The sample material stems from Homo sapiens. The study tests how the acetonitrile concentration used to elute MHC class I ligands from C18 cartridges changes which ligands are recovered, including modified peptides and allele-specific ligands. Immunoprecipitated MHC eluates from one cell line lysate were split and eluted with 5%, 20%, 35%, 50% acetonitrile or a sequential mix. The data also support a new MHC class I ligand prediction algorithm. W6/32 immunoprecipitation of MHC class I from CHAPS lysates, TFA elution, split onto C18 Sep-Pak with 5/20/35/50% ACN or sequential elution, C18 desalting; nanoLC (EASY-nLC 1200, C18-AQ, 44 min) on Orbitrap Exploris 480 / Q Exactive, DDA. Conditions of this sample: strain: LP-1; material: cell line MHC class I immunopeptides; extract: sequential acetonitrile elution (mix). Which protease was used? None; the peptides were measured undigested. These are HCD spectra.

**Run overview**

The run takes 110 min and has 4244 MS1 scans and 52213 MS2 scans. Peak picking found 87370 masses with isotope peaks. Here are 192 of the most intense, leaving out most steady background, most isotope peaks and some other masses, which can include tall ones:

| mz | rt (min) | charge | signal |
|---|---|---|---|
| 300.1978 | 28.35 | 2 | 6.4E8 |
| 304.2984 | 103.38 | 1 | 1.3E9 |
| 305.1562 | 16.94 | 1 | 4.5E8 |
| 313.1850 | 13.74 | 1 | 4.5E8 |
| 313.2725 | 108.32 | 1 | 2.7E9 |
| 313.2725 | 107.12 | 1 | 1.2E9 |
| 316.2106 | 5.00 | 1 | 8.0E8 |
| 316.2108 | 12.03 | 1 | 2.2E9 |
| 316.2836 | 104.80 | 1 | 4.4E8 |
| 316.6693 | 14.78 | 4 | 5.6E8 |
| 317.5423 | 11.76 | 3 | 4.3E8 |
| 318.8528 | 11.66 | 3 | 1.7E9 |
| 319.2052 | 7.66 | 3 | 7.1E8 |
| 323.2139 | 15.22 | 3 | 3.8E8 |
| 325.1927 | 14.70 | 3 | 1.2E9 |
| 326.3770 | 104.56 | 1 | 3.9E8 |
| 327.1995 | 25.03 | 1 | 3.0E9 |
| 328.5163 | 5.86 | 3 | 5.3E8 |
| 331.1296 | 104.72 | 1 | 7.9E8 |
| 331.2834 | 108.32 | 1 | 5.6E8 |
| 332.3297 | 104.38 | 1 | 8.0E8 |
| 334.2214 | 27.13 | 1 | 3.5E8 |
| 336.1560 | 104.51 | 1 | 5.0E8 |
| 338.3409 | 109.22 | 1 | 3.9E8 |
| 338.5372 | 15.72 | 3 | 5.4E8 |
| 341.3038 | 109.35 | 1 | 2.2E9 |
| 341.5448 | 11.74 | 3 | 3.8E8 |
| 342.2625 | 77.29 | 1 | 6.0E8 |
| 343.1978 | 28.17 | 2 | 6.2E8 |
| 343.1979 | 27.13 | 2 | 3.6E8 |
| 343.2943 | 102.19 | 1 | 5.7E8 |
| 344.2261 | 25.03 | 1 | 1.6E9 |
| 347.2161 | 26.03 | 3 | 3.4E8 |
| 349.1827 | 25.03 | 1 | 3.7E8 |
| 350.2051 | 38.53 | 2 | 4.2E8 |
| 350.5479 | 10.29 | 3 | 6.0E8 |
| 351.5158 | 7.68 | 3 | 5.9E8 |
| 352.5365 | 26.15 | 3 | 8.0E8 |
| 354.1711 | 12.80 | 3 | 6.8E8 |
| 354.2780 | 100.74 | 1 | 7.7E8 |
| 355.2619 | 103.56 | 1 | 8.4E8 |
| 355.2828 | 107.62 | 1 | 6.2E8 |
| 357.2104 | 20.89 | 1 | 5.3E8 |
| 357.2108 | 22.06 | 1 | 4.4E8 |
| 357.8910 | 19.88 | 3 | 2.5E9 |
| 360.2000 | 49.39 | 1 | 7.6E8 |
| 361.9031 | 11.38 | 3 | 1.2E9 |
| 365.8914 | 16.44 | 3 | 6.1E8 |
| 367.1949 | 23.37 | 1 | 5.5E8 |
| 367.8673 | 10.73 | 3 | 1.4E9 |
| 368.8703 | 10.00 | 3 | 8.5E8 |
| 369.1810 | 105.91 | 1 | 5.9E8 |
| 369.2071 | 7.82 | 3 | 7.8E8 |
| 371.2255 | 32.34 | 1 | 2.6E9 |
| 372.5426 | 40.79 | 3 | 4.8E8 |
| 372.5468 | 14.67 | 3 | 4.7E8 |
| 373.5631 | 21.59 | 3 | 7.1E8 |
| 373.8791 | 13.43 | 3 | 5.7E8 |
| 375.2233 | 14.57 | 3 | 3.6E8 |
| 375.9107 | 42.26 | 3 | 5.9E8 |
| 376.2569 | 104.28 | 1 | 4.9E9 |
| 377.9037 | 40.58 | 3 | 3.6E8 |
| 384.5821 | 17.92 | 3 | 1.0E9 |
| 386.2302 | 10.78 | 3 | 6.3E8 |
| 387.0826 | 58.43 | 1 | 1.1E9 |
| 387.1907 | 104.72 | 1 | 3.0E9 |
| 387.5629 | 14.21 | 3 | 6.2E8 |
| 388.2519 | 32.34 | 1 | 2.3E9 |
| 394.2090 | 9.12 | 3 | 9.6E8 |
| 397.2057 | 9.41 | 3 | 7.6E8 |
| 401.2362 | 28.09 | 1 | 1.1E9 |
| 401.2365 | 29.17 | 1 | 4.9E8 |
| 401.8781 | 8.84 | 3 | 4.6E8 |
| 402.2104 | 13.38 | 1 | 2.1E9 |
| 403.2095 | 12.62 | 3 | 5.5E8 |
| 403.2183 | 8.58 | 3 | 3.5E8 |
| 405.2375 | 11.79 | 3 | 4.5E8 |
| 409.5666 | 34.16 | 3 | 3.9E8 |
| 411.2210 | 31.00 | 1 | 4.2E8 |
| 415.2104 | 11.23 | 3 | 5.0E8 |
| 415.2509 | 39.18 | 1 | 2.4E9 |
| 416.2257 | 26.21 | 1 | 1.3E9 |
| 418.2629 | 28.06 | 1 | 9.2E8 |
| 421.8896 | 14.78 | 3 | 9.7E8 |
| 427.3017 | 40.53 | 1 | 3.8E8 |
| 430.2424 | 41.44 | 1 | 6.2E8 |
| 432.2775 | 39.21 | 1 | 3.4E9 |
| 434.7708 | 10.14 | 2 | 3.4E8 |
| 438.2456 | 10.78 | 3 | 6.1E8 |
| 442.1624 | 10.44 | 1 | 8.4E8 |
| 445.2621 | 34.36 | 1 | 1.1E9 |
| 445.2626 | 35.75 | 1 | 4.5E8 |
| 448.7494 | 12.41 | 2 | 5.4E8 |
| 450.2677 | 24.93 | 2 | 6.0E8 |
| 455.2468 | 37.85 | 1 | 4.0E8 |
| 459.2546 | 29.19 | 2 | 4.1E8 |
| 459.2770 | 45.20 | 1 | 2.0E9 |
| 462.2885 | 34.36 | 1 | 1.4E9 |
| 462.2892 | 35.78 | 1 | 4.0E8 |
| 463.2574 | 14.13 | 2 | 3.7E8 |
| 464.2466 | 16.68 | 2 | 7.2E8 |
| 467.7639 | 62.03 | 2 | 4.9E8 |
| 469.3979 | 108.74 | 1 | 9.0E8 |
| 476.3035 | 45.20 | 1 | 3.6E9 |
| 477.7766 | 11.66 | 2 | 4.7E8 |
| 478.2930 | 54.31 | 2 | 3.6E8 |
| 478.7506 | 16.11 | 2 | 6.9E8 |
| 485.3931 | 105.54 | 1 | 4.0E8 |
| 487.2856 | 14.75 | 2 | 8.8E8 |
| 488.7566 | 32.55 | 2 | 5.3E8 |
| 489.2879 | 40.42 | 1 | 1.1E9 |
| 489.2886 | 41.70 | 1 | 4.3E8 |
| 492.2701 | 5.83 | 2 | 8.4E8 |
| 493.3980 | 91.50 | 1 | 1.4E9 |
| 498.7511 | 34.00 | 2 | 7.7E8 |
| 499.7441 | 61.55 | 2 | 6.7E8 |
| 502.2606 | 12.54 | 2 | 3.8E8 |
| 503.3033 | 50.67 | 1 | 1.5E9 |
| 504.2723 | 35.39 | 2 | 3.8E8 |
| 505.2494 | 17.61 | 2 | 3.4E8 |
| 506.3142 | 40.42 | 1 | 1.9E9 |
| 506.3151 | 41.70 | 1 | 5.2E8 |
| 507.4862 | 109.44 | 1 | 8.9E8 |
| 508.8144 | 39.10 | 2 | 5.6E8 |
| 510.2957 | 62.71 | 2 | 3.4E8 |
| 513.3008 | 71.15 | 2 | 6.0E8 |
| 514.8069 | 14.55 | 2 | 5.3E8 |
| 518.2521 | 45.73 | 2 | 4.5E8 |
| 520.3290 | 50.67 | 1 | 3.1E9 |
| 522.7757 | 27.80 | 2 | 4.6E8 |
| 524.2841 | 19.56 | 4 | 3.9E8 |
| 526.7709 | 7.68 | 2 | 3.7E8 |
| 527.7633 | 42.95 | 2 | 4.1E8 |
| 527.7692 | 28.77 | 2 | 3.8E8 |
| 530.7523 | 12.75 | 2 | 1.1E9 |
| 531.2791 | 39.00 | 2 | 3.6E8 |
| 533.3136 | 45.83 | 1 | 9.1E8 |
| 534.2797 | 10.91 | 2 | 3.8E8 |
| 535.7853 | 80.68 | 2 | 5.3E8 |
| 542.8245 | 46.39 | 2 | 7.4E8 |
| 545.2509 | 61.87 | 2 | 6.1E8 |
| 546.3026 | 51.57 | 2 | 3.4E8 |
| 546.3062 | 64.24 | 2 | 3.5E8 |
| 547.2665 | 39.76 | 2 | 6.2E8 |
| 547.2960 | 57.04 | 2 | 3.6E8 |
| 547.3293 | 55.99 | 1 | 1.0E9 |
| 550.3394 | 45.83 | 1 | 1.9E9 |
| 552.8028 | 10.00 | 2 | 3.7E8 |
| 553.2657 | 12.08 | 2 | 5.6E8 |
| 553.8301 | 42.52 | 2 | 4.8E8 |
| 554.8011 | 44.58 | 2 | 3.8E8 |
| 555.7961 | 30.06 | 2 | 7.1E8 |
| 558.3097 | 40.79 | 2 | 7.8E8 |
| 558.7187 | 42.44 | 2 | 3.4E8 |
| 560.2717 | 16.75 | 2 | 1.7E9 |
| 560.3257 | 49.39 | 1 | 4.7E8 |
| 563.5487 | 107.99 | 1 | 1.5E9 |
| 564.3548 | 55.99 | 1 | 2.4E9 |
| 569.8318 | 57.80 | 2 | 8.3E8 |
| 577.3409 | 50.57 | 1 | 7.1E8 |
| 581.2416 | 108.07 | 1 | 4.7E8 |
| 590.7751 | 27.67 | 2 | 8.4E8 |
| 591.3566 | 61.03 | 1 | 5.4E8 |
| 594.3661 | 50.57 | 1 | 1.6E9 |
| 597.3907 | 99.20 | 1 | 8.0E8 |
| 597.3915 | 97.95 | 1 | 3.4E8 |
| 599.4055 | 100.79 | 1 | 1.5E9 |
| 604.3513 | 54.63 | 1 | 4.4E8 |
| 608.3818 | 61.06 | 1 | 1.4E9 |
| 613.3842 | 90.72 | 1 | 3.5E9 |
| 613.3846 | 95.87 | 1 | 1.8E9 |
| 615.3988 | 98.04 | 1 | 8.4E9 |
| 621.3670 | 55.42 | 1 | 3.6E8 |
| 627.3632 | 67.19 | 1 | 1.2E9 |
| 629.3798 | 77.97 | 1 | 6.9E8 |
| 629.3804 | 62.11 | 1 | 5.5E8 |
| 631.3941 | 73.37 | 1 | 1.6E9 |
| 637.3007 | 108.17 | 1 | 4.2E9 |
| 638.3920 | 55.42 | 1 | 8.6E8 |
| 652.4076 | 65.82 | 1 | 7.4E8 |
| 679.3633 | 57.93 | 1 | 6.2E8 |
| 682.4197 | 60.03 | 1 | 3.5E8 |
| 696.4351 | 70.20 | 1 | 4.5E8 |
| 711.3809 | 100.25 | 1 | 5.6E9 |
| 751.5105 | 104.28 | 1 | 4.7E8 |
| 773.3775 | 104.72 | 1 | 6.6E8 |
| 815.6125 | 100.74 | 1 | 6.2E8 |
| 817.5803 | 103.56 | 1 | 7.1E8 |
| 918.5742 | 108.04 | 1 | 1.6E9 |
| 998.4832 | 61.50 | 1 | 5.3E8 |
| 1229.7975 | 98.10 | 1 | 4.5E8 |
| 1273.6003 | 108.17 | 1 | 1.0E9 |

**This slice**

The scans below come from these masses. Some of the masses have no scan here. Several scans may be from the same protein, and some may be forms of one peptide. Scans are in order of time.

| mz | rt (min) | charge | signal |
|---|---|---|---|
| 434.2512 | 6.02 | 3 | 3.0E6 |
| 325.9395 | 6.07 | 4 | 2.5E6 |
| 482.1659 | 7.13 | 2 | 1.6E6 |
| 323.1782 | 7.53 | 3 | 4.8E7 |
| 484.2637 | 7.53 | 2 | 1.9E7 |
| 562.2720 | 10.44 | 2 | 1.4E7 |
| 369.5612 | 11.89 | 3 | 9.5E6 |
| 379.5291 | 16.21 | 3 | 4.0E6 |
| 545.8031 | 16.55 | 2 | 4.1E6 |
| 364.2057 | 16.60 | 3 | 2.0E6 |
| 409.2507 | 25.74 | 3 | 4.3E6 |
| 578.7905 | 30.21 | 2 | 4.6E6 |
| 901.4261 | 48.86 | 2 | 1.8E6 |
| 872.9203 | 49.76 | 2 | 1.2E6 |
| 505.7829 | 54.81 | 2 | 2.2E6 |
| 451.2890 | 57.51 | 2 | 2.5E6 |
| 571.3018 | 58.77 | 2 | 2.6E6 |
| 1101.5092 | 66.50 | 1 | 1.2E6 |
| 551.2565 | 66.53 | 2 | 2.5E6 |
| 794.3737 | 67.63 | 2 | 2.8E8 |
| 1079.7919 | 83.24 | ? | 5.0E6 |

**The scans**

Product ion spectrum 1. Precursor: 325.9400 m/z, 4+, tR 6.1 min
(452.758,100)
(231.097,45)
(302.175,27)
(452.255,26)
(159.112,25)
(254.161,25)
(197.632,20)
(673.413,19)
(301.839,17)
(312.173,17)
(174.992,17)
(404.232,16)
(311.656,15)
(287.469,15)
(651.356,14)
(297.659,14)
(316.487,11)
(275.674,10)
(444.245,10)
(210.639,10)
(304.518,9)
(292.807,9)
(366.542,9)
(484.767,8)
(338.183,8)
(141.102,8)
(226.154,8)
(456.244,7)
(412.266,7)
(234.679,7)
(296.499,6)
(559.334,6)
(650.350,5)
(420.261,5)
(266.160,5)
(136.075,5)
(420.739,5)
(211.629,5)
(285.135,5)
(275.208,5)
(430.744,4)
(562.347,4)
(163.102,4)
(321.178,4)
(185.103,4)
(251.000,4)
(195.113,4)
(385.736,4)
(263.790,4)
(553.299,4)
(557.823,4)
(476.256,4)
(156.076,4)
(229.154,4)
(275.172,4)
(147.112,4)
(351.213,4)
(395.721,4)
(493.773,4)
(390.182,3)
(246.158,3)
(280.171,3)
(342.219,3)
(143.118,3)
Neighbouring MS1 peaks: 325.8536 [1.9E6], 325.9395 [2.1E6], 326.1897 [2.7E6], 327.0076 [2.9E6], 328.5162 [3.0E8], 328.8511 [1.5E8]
Fragment assignments: {"y1": 147.112, "y2": 275.208, "y3": 412.266, "y4": 559.334, "y4++": 280.171, "y8++": 493.773, "y9++": 557.823, "b4": 444.245, "y7-NH3++": 420.739, "y8-H2O++": 484.767, "a2": 159.112}
Proposed peptides:
- SVKEQGLFHKK (probable)
From: Intermembrane lipid transfer protein VPS13C (VPS13C, Q709C8)

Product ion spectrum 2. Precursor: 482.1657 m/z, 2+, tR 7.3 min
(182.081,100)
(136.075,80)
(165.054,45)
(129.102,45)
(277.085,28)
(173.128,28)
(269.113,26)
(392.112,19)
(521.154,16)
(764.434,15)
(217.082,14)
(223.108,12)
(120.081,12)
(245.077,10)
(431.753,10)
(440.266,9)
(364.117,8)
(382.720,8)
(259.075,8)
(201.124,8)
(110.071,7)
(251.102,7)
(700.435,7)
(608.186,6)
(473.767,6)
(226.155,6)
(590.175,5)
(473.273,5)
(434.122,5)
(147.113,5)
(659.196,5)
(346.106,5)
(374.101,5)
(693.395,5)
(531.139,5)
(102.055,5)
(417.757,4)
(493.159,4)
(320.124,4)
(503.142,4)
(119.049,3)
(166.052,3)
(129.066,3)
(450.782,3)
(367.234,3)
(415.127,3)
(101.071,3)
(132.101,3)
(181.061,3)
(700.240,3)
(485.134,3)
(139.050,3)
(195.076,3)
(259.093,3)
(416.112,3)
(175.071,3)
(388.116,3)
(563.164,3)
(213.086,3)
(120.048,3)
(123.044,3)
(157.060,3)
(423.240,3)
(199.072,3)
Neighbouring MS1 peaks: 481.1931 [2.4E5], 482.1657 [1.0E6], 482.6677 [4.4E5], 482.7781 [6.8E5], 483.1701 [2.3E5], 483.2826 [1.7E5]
Fragment assignments: {"y1": 182.081, "y2": 269.113, "b2": 245.077, "b3": 392.112, "b4": 521.154, "b5": 608.186, "y2-H2O": 251.102, "b3-H2O": 374.101, "b4-H2O": 503.142, "b5-H2O": 590.175, "a2": 217.082, "a3": 364.117, "a4": 493.159, "internal SS-H2O": 157.060, "internal SS": 175.071, "internal EM(+15.99)-H2O": 259.075, "internal EM(+15.99)": 277.085, "immonium E": 102.055, "immonium Y": 136.075}
Proposed peptides:
- DEM(+15.99)ESSSY (confident)
From: PHD finger protein 6 (PHF6, Q8IWS0)

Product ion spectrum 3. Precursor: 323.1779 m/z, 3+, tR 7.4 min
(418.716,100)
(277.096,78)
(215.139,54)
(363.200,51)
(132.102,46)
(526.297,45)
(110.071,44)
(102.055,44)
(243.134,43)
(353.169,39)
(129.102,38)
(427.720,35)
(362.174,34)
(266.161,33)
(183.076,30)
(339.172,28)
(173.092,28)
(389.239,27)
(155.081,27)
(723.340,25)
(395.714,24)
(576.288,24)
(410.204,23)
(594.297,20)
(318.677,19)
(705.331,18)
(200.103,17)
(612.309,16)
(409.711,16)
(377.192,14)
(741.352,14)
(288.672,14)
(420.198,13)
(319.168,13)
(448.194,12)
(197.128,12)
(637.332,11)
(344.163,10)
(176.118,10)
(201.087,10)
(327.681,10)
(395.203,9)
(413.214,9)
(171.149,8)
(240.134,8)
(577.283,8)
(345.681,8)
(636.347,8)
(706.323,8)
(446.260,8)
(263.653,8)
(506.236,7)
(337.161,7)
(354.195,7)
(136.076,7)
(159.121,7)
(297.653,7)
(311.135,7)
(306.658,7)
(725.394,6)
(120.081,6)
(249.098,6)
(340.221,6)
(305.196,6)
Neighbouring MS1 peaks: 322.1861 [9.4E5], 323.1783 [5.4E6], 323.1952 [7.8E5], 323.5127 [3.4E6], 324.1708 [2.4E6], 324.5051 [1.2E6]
Fragment assignments: {"y1": 132.102, "y3": 389.239, "y4": 526.297, "y4++": 263.653, "y5++": 327.681, "y6": 725.394, "y6++": 363.200, "y7++": 427.720, "b2": 243.134, "b6++": 354.195, "b7++": 418.716, "y5-H2O": 636.347, "y5-NH3": 637.332, "y5-H2O++": 318.677, "y5-NH3++": 319.168, "b6-NH3++": 345.681, "b7-H2O++": 409.711, "b7-NH3++": 410.204, "a2": 215.139, "internal EA-CO": 173.092, "internal EA-H2O": 183.076, "internal AQ": 200.103, "internal EA": 201.087, "internal HK": 266.161, "internal AQH": 337.161, "internal HKE-H2O": 377.192, "internal HKE": 395.203, "immonium E": 102.055, "immonium H": 110.071}
Proposed peptides:
- LEAQHKEL (confident)
From: Septin-7 (SEPTIN7, Q16181)

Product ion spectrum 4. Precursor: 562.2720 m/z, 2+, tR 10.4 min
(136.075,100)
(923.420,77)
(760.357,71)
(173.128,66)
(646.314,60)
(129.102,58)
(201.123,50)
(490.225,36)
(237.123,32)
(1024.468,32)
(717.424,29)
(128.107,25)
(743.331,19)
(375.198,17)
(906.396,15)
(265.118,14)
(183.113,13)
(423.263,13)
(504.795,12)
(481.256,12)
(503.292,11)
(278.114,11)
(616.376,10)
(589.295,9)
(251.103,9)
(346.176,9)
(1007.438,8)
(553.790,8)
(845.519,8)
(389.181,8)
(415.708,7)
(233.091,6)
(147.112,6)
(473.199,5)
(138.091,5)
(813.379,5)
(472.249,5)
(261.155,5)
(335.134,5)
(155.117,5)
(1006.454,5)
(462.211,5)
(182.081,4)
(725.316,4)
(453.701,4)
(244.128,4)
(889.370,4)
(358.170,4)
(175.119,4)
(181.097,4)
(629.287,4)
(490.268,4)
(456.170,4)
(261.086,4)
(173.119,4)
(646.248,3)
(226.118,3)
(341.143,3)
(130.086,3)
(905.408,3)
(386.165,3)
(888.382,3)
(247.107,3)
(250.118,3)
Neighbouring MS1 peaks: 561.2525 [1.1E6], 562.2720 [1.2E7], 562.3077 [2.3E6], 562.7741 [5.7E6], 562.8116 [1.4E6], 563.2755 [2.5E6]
Fragment assignments: {"y1": 147.112, "y2": 261.155, "y3": 375.198, "y4": 490.225, "y5": 589.295, "y6": 646.314, "y7": 760.357, "y8": 923.420, "y8++": 462.211, "y9": 1024.468, "b2": 201.123, "y1-H2O": 129.102, "y1-NH3": 130.086, "y2-NH3": 244.128, "y3-NH3": 358.170, "y4-NH3": 473.199, "y6-NH3": 629.287, "y7-NH3": 743.331, "y8-H2O": 905.408, "y8-NH3": 906.396, "y8-NH3++": 453.701, "y9-H2O": 1006.454, "y9-NH3": 1007.438, "b2-H2O": 183.113, "b3-H2O": 346.176, "a2": 173.128, "internal TY-CO": 237.123, "internal TY-H2O": 247.107, "internal YN-CO": 250.118, "internal TY": 265.118, "internal YN": 278.114, "internal YNG": 335.134, "internal NGVD": 386.165, "immonium Y": 136.075}
Proposed peptides:
- VTYNGVDNNK (confident)
From: Septin-7 (SEPTIN7, Q16181)

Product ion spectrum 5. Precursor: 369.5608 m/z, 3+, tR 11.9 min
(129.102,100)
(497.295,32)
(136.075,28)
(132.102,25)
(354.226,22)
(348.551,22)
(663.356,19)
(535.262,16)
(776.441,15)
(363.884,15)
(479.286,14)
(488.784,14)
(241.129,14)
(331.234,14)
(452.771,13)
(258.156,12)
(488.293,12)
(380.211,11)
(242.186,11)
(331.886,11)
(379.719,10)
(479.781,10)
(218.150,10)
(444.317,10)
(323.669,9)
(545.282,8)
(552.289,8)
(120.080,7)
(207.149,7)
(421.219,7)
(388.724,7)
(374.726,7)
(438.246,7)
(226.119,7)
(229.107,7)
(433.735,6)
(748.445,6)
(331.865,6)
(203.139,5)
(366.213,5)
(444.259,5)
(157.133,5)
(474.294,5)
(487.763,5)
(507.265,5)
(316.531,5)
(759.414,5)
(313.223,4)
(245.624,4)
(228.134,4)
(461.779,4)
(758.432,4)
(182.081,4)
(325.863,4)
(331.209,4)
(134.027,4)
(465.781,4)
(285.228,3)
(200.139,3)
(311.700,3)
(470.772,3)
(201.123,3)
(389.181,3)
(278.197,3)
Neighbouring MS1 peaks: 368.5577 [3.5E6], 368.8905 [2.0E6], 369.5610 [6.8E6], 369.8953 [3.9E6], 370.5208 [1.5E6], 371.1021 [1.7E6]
Fragment assignments: {"y1": 132.102, "y2": 203.139, "y3": 331.234, "y4": 444.317, "b2": 258.156, "b3": 421.219, "b4": 535.262, "b5": 663.356, "b6": 776.441, "b6++": 388.724, "b7++": 452.771, "b8++": 488.293, "y3-H2O": 313.223, "y5-NH3++": 278.197, "b2-NH3": 241.129, "b5-NH3++": 323.669, "b6-H2O": 758.432, "b6-NH3": 759.414, "b6-H2O++": 379.719, "b6-NH3++": 380.211, "b7-NH3++": 444.259, "b8-H2O++": 479.286, "b8-NH3++": 479.781, "a4": 507.265, "a6": 748.445, "precursor-NH3+++": 363.884, "internal KA": 200.139, "internal KI": 242.186, "immonium Y": 136.075}
Proposed peptides:
- TRYNKIKAI (confident)
From: Utrophin (UTRN, P46939)

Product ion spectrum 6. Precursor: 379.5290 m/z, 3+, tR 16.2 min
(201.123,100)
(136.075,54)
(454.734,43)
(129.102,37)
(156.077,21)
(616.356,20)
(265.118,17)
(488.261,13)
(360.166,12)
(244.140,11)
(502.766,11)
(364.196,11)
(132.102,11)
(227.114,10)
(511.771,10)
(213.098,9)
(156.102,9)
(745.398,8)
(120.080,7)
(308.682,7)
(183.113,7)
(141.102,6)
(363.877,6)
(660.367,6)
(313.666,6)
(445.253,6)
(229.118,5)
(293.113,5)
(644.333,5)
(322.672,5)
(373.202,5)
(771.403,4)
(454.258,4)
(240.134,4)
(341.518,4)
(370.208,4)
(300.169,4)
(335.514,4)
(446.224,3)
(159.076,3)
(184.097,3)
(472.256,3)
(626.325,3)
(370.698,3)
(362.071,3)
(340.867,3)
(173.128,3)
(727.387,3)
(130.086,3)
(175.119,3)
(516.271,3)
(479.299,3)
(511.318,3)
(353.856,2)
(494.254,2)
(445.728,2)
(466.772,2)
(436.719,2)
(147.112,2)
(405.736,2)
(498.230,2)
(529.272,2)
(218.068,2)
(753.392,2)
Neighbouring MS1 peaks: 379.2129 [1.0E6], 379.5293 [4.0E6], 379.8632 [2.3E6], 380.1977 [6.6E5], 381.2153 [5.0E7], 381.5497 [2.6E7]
Fragment assignments: {"y1": 156.077, "y2": 213.098, "y3": 360.166, "y4": 488.261, "y5": 616.356, "y5++": 308.682, "y6": 745.398, "y6++": 373.202, "y7++": 454.734, "b2": 229.118, "y5-NH3++": 300.169, "y6-H2O": 727.387, "y6-H2O++": 364.196, "y7-H2O++": 445.728, "y7-NH3++": 446.224, "y8-NH3++": 502.766, "a2": 201.123, "internal YE-CO": 265.118, "internal YE": 293.113, "immonium F": 120.080, "immonium Y": 136.075}
Proposed peptides:
- DIYEKKFGH (confident)
From: Meiosis regulator and mRNA stability factor 1 (MARF1, Q9Y4F3)

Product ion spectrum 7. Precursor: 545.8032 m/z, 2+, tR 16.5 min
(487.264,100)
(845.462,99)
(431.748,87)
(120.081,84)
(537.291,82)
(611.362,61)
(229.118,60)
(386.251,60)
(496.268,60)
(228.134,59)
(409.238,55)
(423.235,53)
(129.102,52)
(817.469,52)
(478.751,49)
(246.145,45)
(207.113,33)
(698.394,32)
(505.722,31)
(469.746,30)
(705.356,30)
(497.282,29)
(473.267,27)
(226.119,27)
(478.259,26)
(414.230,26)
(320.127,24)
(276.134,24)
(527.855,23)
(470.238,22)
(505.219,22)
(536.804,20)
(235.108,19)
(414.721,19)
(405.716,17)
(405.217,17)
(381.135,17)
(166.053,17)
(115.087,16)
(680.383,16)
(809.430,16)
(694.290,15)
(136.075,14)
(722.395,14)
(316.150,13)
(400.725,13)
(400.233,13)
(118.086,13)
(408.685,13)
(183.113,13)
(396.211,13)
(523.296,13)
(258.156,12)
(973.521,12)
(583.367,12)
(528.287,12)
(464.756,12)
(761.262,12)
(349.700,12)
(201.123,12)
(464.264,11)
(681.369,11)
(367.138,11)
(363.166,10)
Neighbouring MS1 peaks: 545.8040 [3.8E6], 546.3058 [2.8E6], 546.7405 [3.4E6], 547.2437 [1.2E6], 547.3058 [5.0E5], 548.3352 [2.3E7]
Fragment assignments: {"y1": 118.086, "y2": 246.145, "y6": 705.356, "b2": 258.156, "b3": 386.251, "b5": 611.362, "b6": 698.394, "b6++": 349.700, "b7": 845.462, "b7++": 423.235, "b8": 973.521, "b8++": 487.264, "y2-H2O": 228.134, "y2-NH3": 229.118, "b6-H2O": 680.383, "b6-NH3": 681.369, "b7-H2O++": 414.230, "b7-NH3++": 414.721, "b8-H2O++": 478.259, "b8-NH3++": 478.751, "a5": 583.367, "a7": 817.469, "precursor-H2O++": 536.804, "precursor-NH3++": 537.291, "internal SF-CO": 207.113, "internal PQ": 226.119, "internal SF": 235.108, "internal FQ": 276.134, "internal QSF": 363.166, "immonium F": 120.081}
Proposed peptides:
- RTKPQSFQV (confident)
From: Symplekin (SYMPK, Q92797)

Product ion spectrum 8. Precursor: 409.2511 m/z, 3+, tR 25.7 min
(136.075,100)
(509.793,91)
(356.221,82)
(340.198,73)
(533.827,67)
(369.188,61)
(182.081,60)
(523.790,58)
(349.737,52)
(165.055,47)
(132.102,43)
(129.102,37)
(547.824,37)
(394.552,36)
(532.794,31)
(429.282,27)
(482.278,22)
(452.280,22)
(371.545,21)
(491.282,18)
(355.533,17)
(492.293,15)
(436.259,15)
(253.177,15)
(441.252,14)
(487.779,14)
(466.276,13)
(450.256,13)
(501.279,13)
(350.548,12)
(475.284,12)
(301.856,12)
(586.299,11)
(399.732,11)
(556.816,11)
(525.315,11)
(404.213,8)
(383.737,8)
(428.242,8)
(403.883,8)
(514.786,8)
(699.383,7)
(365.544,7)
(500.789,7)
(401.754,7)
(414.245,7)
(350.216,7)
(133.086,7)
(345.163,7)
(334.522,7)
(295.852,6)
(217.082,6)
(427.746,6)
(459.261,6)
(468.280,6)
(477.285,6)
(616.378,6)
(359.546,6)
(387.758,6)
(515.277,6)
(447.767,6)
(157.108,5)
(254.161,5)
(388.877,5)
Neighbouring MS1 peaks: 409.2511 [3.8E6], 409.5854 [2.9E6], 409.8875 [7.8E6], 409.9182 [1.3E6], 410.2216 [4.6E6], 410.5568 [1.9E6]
Fragment assignments: {"y1": 132.102, "y5": 616.378, "y7++": 429.282, "b2": 254.161, "b3": 369.188, "b6++": 383.737, "b7++": 447.767, "b8++": 491.282, "b9++": 547.824}
Proposed peptides:
- RPDLKRQSLL (confident)
From: Zinc finger and BTB domain-containing protein 6 (ZBTB6, Q15916)

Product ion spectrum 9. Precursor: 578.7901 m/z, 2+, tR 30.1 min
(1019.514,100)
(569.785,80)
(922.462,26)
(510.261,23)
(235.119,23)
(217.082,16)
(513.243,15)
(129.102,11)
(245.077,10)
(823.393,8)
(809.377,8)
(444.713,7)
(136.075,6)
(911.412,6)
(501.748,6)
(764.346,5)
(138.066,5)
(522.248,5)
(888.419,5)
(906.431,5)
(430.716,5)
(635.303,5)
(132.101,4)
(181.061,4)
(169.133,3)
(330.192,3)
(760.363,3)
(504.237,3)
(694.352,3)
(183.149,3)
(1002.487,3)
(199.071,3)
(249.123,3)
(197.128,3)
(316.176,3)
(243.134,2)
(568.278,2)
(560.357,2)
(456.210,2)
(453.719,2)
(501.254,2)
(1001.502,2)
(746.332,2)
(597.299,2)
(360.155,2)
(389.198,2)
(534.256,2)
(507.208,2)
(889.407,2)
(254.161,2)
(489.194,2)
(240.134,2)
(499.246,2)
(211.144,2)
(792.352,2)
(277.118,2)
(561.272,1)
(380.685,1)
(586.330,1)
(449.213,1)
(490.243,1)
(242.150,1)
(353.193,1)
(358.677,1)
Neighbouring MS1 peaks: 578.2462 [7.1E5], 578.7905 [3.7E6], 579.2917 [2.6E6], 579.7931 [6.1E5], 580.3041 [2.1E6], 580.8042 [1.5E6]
Fragment assignments: {"y1": 132.101, "y5": 694.352, "y6": 809.377, "y7": 922.462, "y8": 1019.514, "y8++": 510.261, "b2": 235.119, "b7++": 449.213, "b8++": 513.243, "y2-H2O": 242.150, "y2-NH3": 243.134, "y6-NH3": 792.352, "y8-H2O": 1001.502, "y8-NH3": 1002.487, "y8-H2O++": 501.254, "y8-NH3++": 501.748, "b3-H2O": 330.192, "b6-H2O++": 358.677, "b8-H2O++": 504.237, "precursor-H2O++": 569.785, "internal PL-CO": 183.149, "internal PL": 211.144, "internal PLDRD": 597.299, "internal PLDRDY": 760.363, "immonium Y": 136.075}
Proposed peptides:
- HPLDRDYQL (confident)
From: Protein mono-ADP-ribosyltransferase PARP3 (PARP3, Q9Y6F1)

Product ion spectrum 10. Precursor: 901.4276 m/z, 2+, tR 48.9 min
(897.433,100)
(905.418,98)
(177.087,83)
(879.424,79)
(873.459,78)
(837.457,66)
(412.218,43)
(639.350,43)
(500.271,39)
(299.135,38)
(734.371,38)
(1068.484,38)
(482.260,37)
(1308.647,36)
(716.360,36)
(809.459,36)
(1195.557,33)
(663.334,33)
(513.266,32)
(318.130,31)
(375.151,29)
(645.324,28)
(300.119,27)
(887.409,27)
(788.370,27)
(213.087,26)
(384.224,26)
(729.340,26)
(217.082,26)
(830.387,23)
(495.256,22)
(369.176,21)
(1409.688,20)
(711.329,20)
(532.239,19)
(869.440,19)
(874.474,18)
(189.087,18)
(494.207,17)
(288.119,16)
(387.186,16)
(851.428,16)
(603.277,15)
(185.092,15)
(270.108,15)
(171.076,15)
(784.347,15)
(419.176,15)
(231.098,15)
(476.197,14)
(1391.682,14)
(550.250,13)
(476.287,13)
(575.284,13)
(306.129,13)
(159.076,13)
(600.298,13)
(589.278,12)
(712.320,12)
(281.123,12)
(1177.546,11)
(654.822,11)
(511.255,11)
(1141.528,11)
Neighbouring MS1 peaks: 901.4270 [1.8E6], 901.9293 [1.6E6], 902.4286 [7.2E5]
Fragment assignments: {"y2": 177.087, "y3": 306.129, "y5": 494.207, "y9": 905.418, "y10": 1068.484, "b3": 387.186, "b4": 500.271, "b5": 663.334, "b6": 734.371, "b7": 897.433, "b10": 1195.557, "b11": 1308.647, "b11++": 654.822, "b12": 1409.688, "y2-H2O": 159.076, "y3-H2O": 288.119, "y4-H2O": 375.151, "y5-H2O": 476.197, "y6-H2O": 589.278, "y9-H2O": 887.409, "b3-H2O": 369.176, "b4-H2O": 482.260, "b5-H2O": 645.324, "b6-H2O": 716.360, "b7-H2O": 879.424, "b10-H2O": 1177.546, "b12-H2O": 1391.682, "a2": 231.098, "a7": 869.440, "internal TS-H2O": 171.076, "internal PS": 185.092, "internal TS": 189.087, "internal SE": 217.082, "internal PSN-H2O": 281.123, "internal PSN": 299.135, "internal TSE-H2O": 300.119, "internal TSE": 318.130, "internal PSNI": 412.218, "internal TSET": 419.176, "internal KIYA": 476.287, "internal IYAY": 511.255, "internal PSNIT": 513.266, "internal PSNITS": 600.298}
Proposed peptides:
- EEKIYAYPSNITSETG (confident)
From: Transmembrane protein 192 (TMEM192, Q8IY95)

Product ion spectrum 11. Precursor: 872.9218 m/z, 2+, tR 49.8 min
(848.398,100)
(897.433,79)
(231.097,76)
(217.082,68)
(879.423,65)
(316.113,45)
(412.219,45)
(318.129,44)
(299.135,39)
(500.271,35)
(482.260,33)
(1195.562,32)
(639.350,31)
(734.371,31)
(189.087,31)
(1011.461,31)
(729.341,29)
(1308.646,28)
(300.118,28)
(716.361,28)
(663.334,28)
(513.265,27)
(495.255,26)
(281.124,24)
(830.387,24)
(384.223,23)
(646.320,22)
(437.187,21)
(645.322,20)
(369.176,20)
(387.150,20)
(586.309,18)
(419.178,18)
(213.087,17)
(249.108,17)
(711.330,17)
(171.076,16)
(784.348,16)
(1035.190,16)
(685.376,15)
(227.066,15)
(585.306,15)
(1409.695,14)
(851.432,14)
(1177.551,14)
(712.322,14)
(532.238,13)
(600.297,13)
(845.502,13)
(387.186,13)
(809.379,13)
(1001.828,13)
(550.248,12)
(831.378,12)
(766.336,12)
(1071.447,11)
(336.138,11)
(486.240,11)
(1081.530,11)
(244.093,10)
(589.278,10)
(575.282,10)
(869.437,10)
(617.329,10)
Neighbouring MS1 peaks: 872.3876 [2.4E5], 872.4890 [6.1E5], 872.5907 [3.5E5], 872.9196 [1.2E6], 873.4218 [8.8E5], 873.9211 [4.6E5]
Against scan 10, this peptide measures about 57.01 Da lighter. The peaks in common include that scan's b3, b4, b5, b6, b7, b10, b11 and b12. Shifted by that mass: scan 10's y5 to 437.187 (y4 here), y9 to 848.398 (y8 here), y10 to 1011.461 (y9 here).
Fragment assignments: {"y2": 249.108, "y3": 336.138, "y4": 437.187, "y8": 848.398, "y9": 1011.461, "b3": 387.186, "b4": 500.271, "b5": 663.334, "b6": 734.371, "b7": 897.433, "b10": 1195.562, "b11": 1308.646, "b12": 1409.695, "y3-H2O": 318.129, "y4-H2O": 419.178, "y8-H2O": 830.387, "y8-NH3": 831.378, "b3-H2O": 369.176, "b4-H2O": 482.260, "b5-H2O": 645.322, "b6-H2O": 716.361, "b7-H2O": 879.423, "b10-H2O": 1177.551, "b10-H2O++": 589.278, "a2": 231.097, "a7": 869.437, "internal TS-H2O": 171.076, "internal TS": 189.087, "internal SE": 217.082, "internal PSN-H2O": 281.124, "internal PSN": 299.135, "internal PSNI": 412.219, "internal PSNIT": 513.265, "internal PSNITS": 600.297}
Proposed peptides:
- EEKIYAYPSNITSET (probable)
From: Transmembrane protein 192 (TMEM192, Q8IY95)

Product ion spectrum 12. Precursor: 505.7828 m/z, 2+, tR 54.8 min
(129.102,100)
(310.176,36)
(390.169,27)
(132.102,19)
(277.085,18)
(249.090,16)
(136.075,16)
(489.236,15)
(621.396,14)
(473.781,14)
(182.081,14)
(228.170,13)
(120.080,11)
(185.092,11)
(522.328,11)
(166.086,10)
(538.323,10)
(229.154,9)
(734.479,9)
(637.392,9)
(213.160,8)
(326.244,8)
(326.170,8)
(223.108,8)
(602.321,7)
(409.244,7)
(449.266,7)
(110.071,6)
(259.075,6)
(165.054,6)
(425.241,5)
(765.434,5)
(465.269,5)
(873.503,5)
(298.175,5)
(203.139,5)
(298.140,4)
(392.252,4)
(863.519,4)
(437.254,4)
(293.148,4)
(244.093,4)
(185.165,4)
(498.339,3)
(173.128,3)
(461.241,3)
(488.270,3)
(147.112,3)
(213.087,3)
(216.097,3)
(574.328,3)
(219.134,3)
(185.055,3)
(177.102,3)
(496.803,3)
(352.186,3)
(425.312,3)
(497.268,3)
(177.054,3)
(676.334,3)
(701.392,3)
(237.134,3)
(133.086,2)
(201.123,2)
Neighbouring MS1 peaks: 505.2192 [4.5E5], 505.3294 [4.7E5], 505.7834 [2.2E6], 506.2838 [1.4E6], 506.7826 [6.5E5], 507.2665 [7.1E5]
Fragment assignments: {"y1": 182.081, "y2": 310.176, "y3": 409.244, "y4": 522.328, "y5": 621.396, "y6": 734.479, "y7": 863.519, "b2": 277.085, "b3": 390.169, "b4": 489.236, "b5": 602.321, "b6": 701.392, "y2-NH3": 293.148, "b2-CH4SO": 213.087, "b2-H2O": 259.075, "b3-CH4SO": 326.170, "b4-CH4SO": 425.241, "b5-CH4SO": 538.323, "b6-CH4SO": 637.392, "a2": 249.090, "a4": 461.241, "a5": 574.328, "precursor-CH4SO++": 473.781, "precursor-NH3++": 497.268, "internal LVL": 326.244, "internal LVLV": 425.312, "immonium Y": 136.075}
Proposed peptides:
- M(+15.99)ELVLVKY (confident)
From: Intermembrane lipid transfer protein VPS13C (VPS13C, Q709C8)

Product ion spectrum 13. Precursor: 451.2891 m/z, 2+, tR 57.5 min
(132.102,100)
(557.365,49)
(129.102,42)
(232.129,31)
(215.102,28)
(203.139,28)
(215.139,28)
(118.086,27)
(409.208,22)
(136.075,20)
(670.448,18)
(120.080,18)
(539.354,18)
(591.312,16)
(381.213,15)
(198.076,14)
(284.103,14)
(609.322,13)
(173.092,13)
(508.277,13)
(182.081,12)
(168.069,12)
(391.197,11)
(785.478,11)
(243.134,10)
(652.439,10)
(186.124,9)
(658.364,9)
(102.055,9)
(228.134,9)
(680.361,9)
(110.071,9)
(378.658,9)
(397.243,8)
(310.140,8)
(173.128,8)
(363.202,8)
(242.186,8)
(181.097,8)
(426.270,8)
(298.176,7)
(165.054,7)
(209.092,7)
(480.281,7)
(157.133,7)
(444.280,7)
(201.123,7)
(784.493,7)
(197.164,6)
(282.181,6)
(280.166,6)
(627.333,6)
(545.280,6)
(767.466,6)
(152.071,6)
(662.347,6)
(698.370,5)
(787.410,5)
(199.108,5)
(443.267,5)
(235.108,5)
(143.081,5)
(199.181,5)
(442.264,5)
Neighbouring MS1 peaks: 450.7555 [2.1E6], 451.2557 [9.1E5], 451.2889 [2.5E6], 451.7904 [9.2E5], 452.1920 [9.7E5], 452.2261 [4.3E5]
Fragment assignments: {"y1": 118.086, "y2": 232.129, "b4": 444.280, "b5": 557.365, "b6": 670.448, "b7": 784.493, "y2-NH3": 215.102, "b4-H2O": 426.270, "b5-H2O": 539.354, "b6-H2O": 652.439, "b7-NH3": 767.466, "internal TLIN": 442.264}
Proposed peptides:
- KTLTLINV (probable)
From: DNA-(apurinic or apyrimidinic site) endonuclease 2 (APEX2, Q9UBZ4)

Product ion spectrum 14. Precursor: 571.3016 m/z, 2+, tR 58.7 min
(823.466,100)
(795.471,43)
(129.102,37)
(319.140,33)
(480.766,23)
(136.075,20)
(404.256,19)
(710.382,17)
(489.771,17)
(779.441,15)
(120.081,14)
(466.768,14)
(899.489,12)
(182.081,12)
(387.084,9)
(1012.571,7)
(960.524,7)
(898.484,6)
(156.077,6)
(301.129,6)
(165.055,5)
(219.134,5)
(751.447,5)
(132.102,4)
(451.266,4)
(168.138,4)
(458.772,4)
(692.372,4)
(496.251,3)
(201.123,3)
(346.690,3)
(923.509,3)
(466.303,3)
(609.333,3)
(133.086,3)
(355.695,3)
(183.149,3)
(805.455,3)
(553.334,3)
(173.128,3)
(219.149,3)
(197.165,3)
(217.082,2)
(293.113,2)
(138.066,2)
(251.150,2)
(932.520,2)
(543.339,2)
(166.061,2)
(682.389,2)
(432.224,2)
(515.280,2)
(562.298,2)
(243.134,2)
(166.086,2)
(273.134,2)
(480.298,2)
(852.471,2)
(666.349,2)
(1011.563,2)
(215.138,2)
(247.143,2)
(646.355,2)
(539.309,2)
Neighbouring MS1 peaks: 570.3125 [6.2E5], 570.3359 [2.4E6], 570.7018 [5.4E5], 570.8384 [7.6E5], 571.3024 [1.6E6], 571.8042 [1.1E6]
Fragment assignments: {"y1": 182.081, "y2": 319.140, "y3": 432.224, "y5": 646.355, "y7++": 451.266, "b4": 496.251, "b5": 609.333, "b6": 710.382, "b6++": 355.695, "b7": 823.466, "b8": 960.524, "b8++": 480.766, "y2-H2O": 301.129, "b6-H2O": 692.372, "b6-H2O++": 346.690, "b7-H2O": 805.455, "a6": 682.389, "a7": 795.471, "precursor-H2O++": 562.298, "internal LT": 215.138, "internal IH": 251.150, "immonium Y": 136.075}
Proposed peptides:
- (-17.03)-QEVRLTIHY (confident)
From: Beta-2-syntrophin (SNTB2, Q13425)

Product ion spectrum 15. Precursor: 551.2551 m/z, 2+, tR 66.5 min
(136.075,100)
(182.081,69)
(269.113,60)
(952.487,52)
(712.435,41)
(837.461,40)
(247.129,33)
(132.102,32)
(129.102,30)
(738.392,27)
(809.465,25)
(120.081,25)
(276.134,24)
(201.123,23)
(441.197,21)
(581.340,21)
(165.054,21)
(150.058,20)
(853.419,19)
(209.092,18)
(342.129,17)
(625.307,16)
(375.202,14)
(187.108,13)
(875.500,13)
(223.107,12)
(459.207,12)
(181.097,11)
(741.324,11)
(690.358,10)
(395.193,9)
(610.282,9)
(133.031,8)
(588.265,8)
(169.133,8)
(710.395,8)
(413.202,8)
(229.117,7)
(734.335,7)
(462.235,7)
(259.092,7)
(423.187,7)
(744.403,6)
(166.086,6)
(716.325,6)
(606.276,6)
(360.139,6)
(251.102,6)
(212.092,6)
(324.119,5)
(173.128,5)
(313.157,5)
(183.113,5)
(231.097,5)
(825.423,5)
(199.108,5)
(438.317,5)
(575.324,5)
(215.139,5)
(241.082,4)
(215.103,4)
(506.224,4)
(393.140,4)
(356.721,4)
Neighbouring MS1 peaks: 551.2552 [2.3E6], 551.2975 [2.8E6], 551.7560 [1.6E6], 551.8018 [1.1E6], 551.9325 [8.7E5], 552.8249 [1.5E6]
Fragment assignments: {"y1": 182.081, "y2": 269.113, "b2": 259.092, "b3": 360.139, "b4": 459.207, "b5": 606.276, "b6": 734.335, "y2-H2O": 251.102, "b2-H2O": 241.082, "b3-H2O": 342.129, "b4-H2O": 441.197, "b5-H2O": 588.265, "b6-H2O": 716.325, "a2": 231.097, "internal VFQ": 375.202, "internal FQVS": 462.235, "immonium F": 120.081, "immonium Y": 136.075}
Proposed peptides:
- EETVFQVSY (probable)
From: Meiosis regulator and mRNA stability factor 1 (MARF1, Q9Y4F3)

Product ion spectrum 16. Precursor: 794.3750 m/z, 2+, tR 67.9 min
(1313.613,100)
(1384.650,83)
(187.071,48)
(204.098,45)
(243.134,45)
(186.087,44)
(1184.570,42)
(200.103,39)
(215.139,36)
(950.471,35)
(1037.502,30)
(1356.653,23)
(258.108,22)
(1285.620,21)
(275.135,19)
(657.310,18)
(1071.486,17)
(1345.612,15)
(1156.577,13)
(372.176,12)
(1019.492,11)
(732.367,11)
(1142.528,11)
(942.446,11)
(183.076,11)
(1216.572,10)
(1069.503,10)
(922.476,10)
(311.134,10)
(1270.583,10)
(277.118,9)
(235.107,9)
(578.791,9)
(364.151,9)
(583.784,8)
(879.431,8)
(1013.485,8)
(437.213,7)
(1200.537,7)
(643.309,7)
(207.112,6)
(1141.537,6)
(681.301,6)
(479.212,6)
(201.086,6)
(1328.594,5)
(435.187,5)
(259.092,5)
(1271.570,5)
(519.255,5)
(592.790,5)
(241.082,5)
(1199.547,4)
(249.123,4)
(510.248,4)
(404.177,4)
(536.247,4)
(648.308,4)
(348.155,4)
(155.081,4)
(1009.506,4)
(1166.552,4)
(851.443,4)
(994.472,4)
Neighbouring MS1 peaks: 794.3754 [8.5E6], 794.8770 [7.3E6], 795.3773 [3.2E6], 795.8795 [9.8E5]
Fragment assignments: none
Proposed peptides: unassigned

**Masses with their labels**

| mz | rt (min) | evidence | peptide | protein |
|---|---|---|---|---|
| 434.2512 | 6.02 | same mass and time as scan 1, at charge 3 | SVKEQGLFHKK | VPS13C |
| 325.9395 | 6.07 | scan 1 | SVKEQGLFHKK | VPS13C |
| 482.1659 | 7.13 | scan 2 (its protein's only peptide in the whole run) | DEM(+15.99)ESSSY | PHF6 (rests on one peptide) |
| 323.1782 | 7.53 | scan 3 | LEAQHKEL | SEPTIN7 |
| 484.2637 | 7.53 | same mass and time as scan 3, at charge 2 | LEAQHKEL | SEPTIN7 |
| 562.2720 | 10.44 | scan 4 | VTYNGVDNNK | SEPTIN7 |
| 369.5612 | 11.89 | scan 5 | TRYNKIKAI | UTRN |
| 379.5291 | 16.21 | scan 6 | DIYEKKFGH | MARF1 |
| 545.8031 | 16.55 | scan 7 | RTKPQSFQV | SYMPK |
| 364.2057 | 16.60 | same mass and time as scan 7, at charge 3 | RTKPQSFQV | SYMPK |
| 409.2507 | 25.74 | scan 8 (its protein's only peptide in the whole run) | RPDLKRQSLL | ZBTB6 (rests on one peptide) |
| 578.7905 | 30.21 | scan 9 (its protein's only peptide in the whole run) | HPLDRDYQL | PARP3 (rests on one peptide) |
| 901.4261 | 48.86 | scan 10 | EEKIYAYPSNITSETG | TMEM192 |
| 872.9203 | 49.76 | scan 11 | EEKIYAYPSNITSET | TMEM192 |
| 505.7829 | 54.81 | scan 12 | M(+15.99)ELVLVKY | VPS13C |
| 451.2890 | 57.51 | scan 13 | KTLTLINV | APEX2 |
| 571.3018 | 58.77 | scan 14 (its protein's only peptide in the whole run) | (-17.03)-QEVRLTIHY | SNTB2 (rests on one peptide) |
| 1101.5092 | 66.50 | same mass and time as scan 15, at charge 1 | EETVFQVSY | MARF1 |
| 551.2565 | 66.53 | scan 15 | EETVFQVSY | MARF1 |
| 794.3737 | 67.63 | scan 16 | no label | - |
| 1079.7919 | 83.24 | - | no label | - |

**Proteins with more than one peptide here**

- Scans 1 and 12: 2 peptides of Intermembrane lipid transfer protein VPS13C (VPS13C, Q709C8). These scans cover residues 2711-2718 and 3690-3700 of its 3753 residues.
- Scans 3 and 4: 2 peptides of Septin-7 (SEPTIN7, Q16181). These scans cover residues 317-326 and 390-397 of its 437 residues.
- Scans 6 and 15: 2 peptides of Meiosis regulator and mRNA stability factor 1 (MARF1, Q9Y4F3). These scans cover residues 724-732 and 902-910 of its 1742 residues.
- Scans 10 and 11: 2 peptides of Transmembrane protein 192 (TMEM192, Q8IY95). These scans cover residues 209-224 of its 271 residues.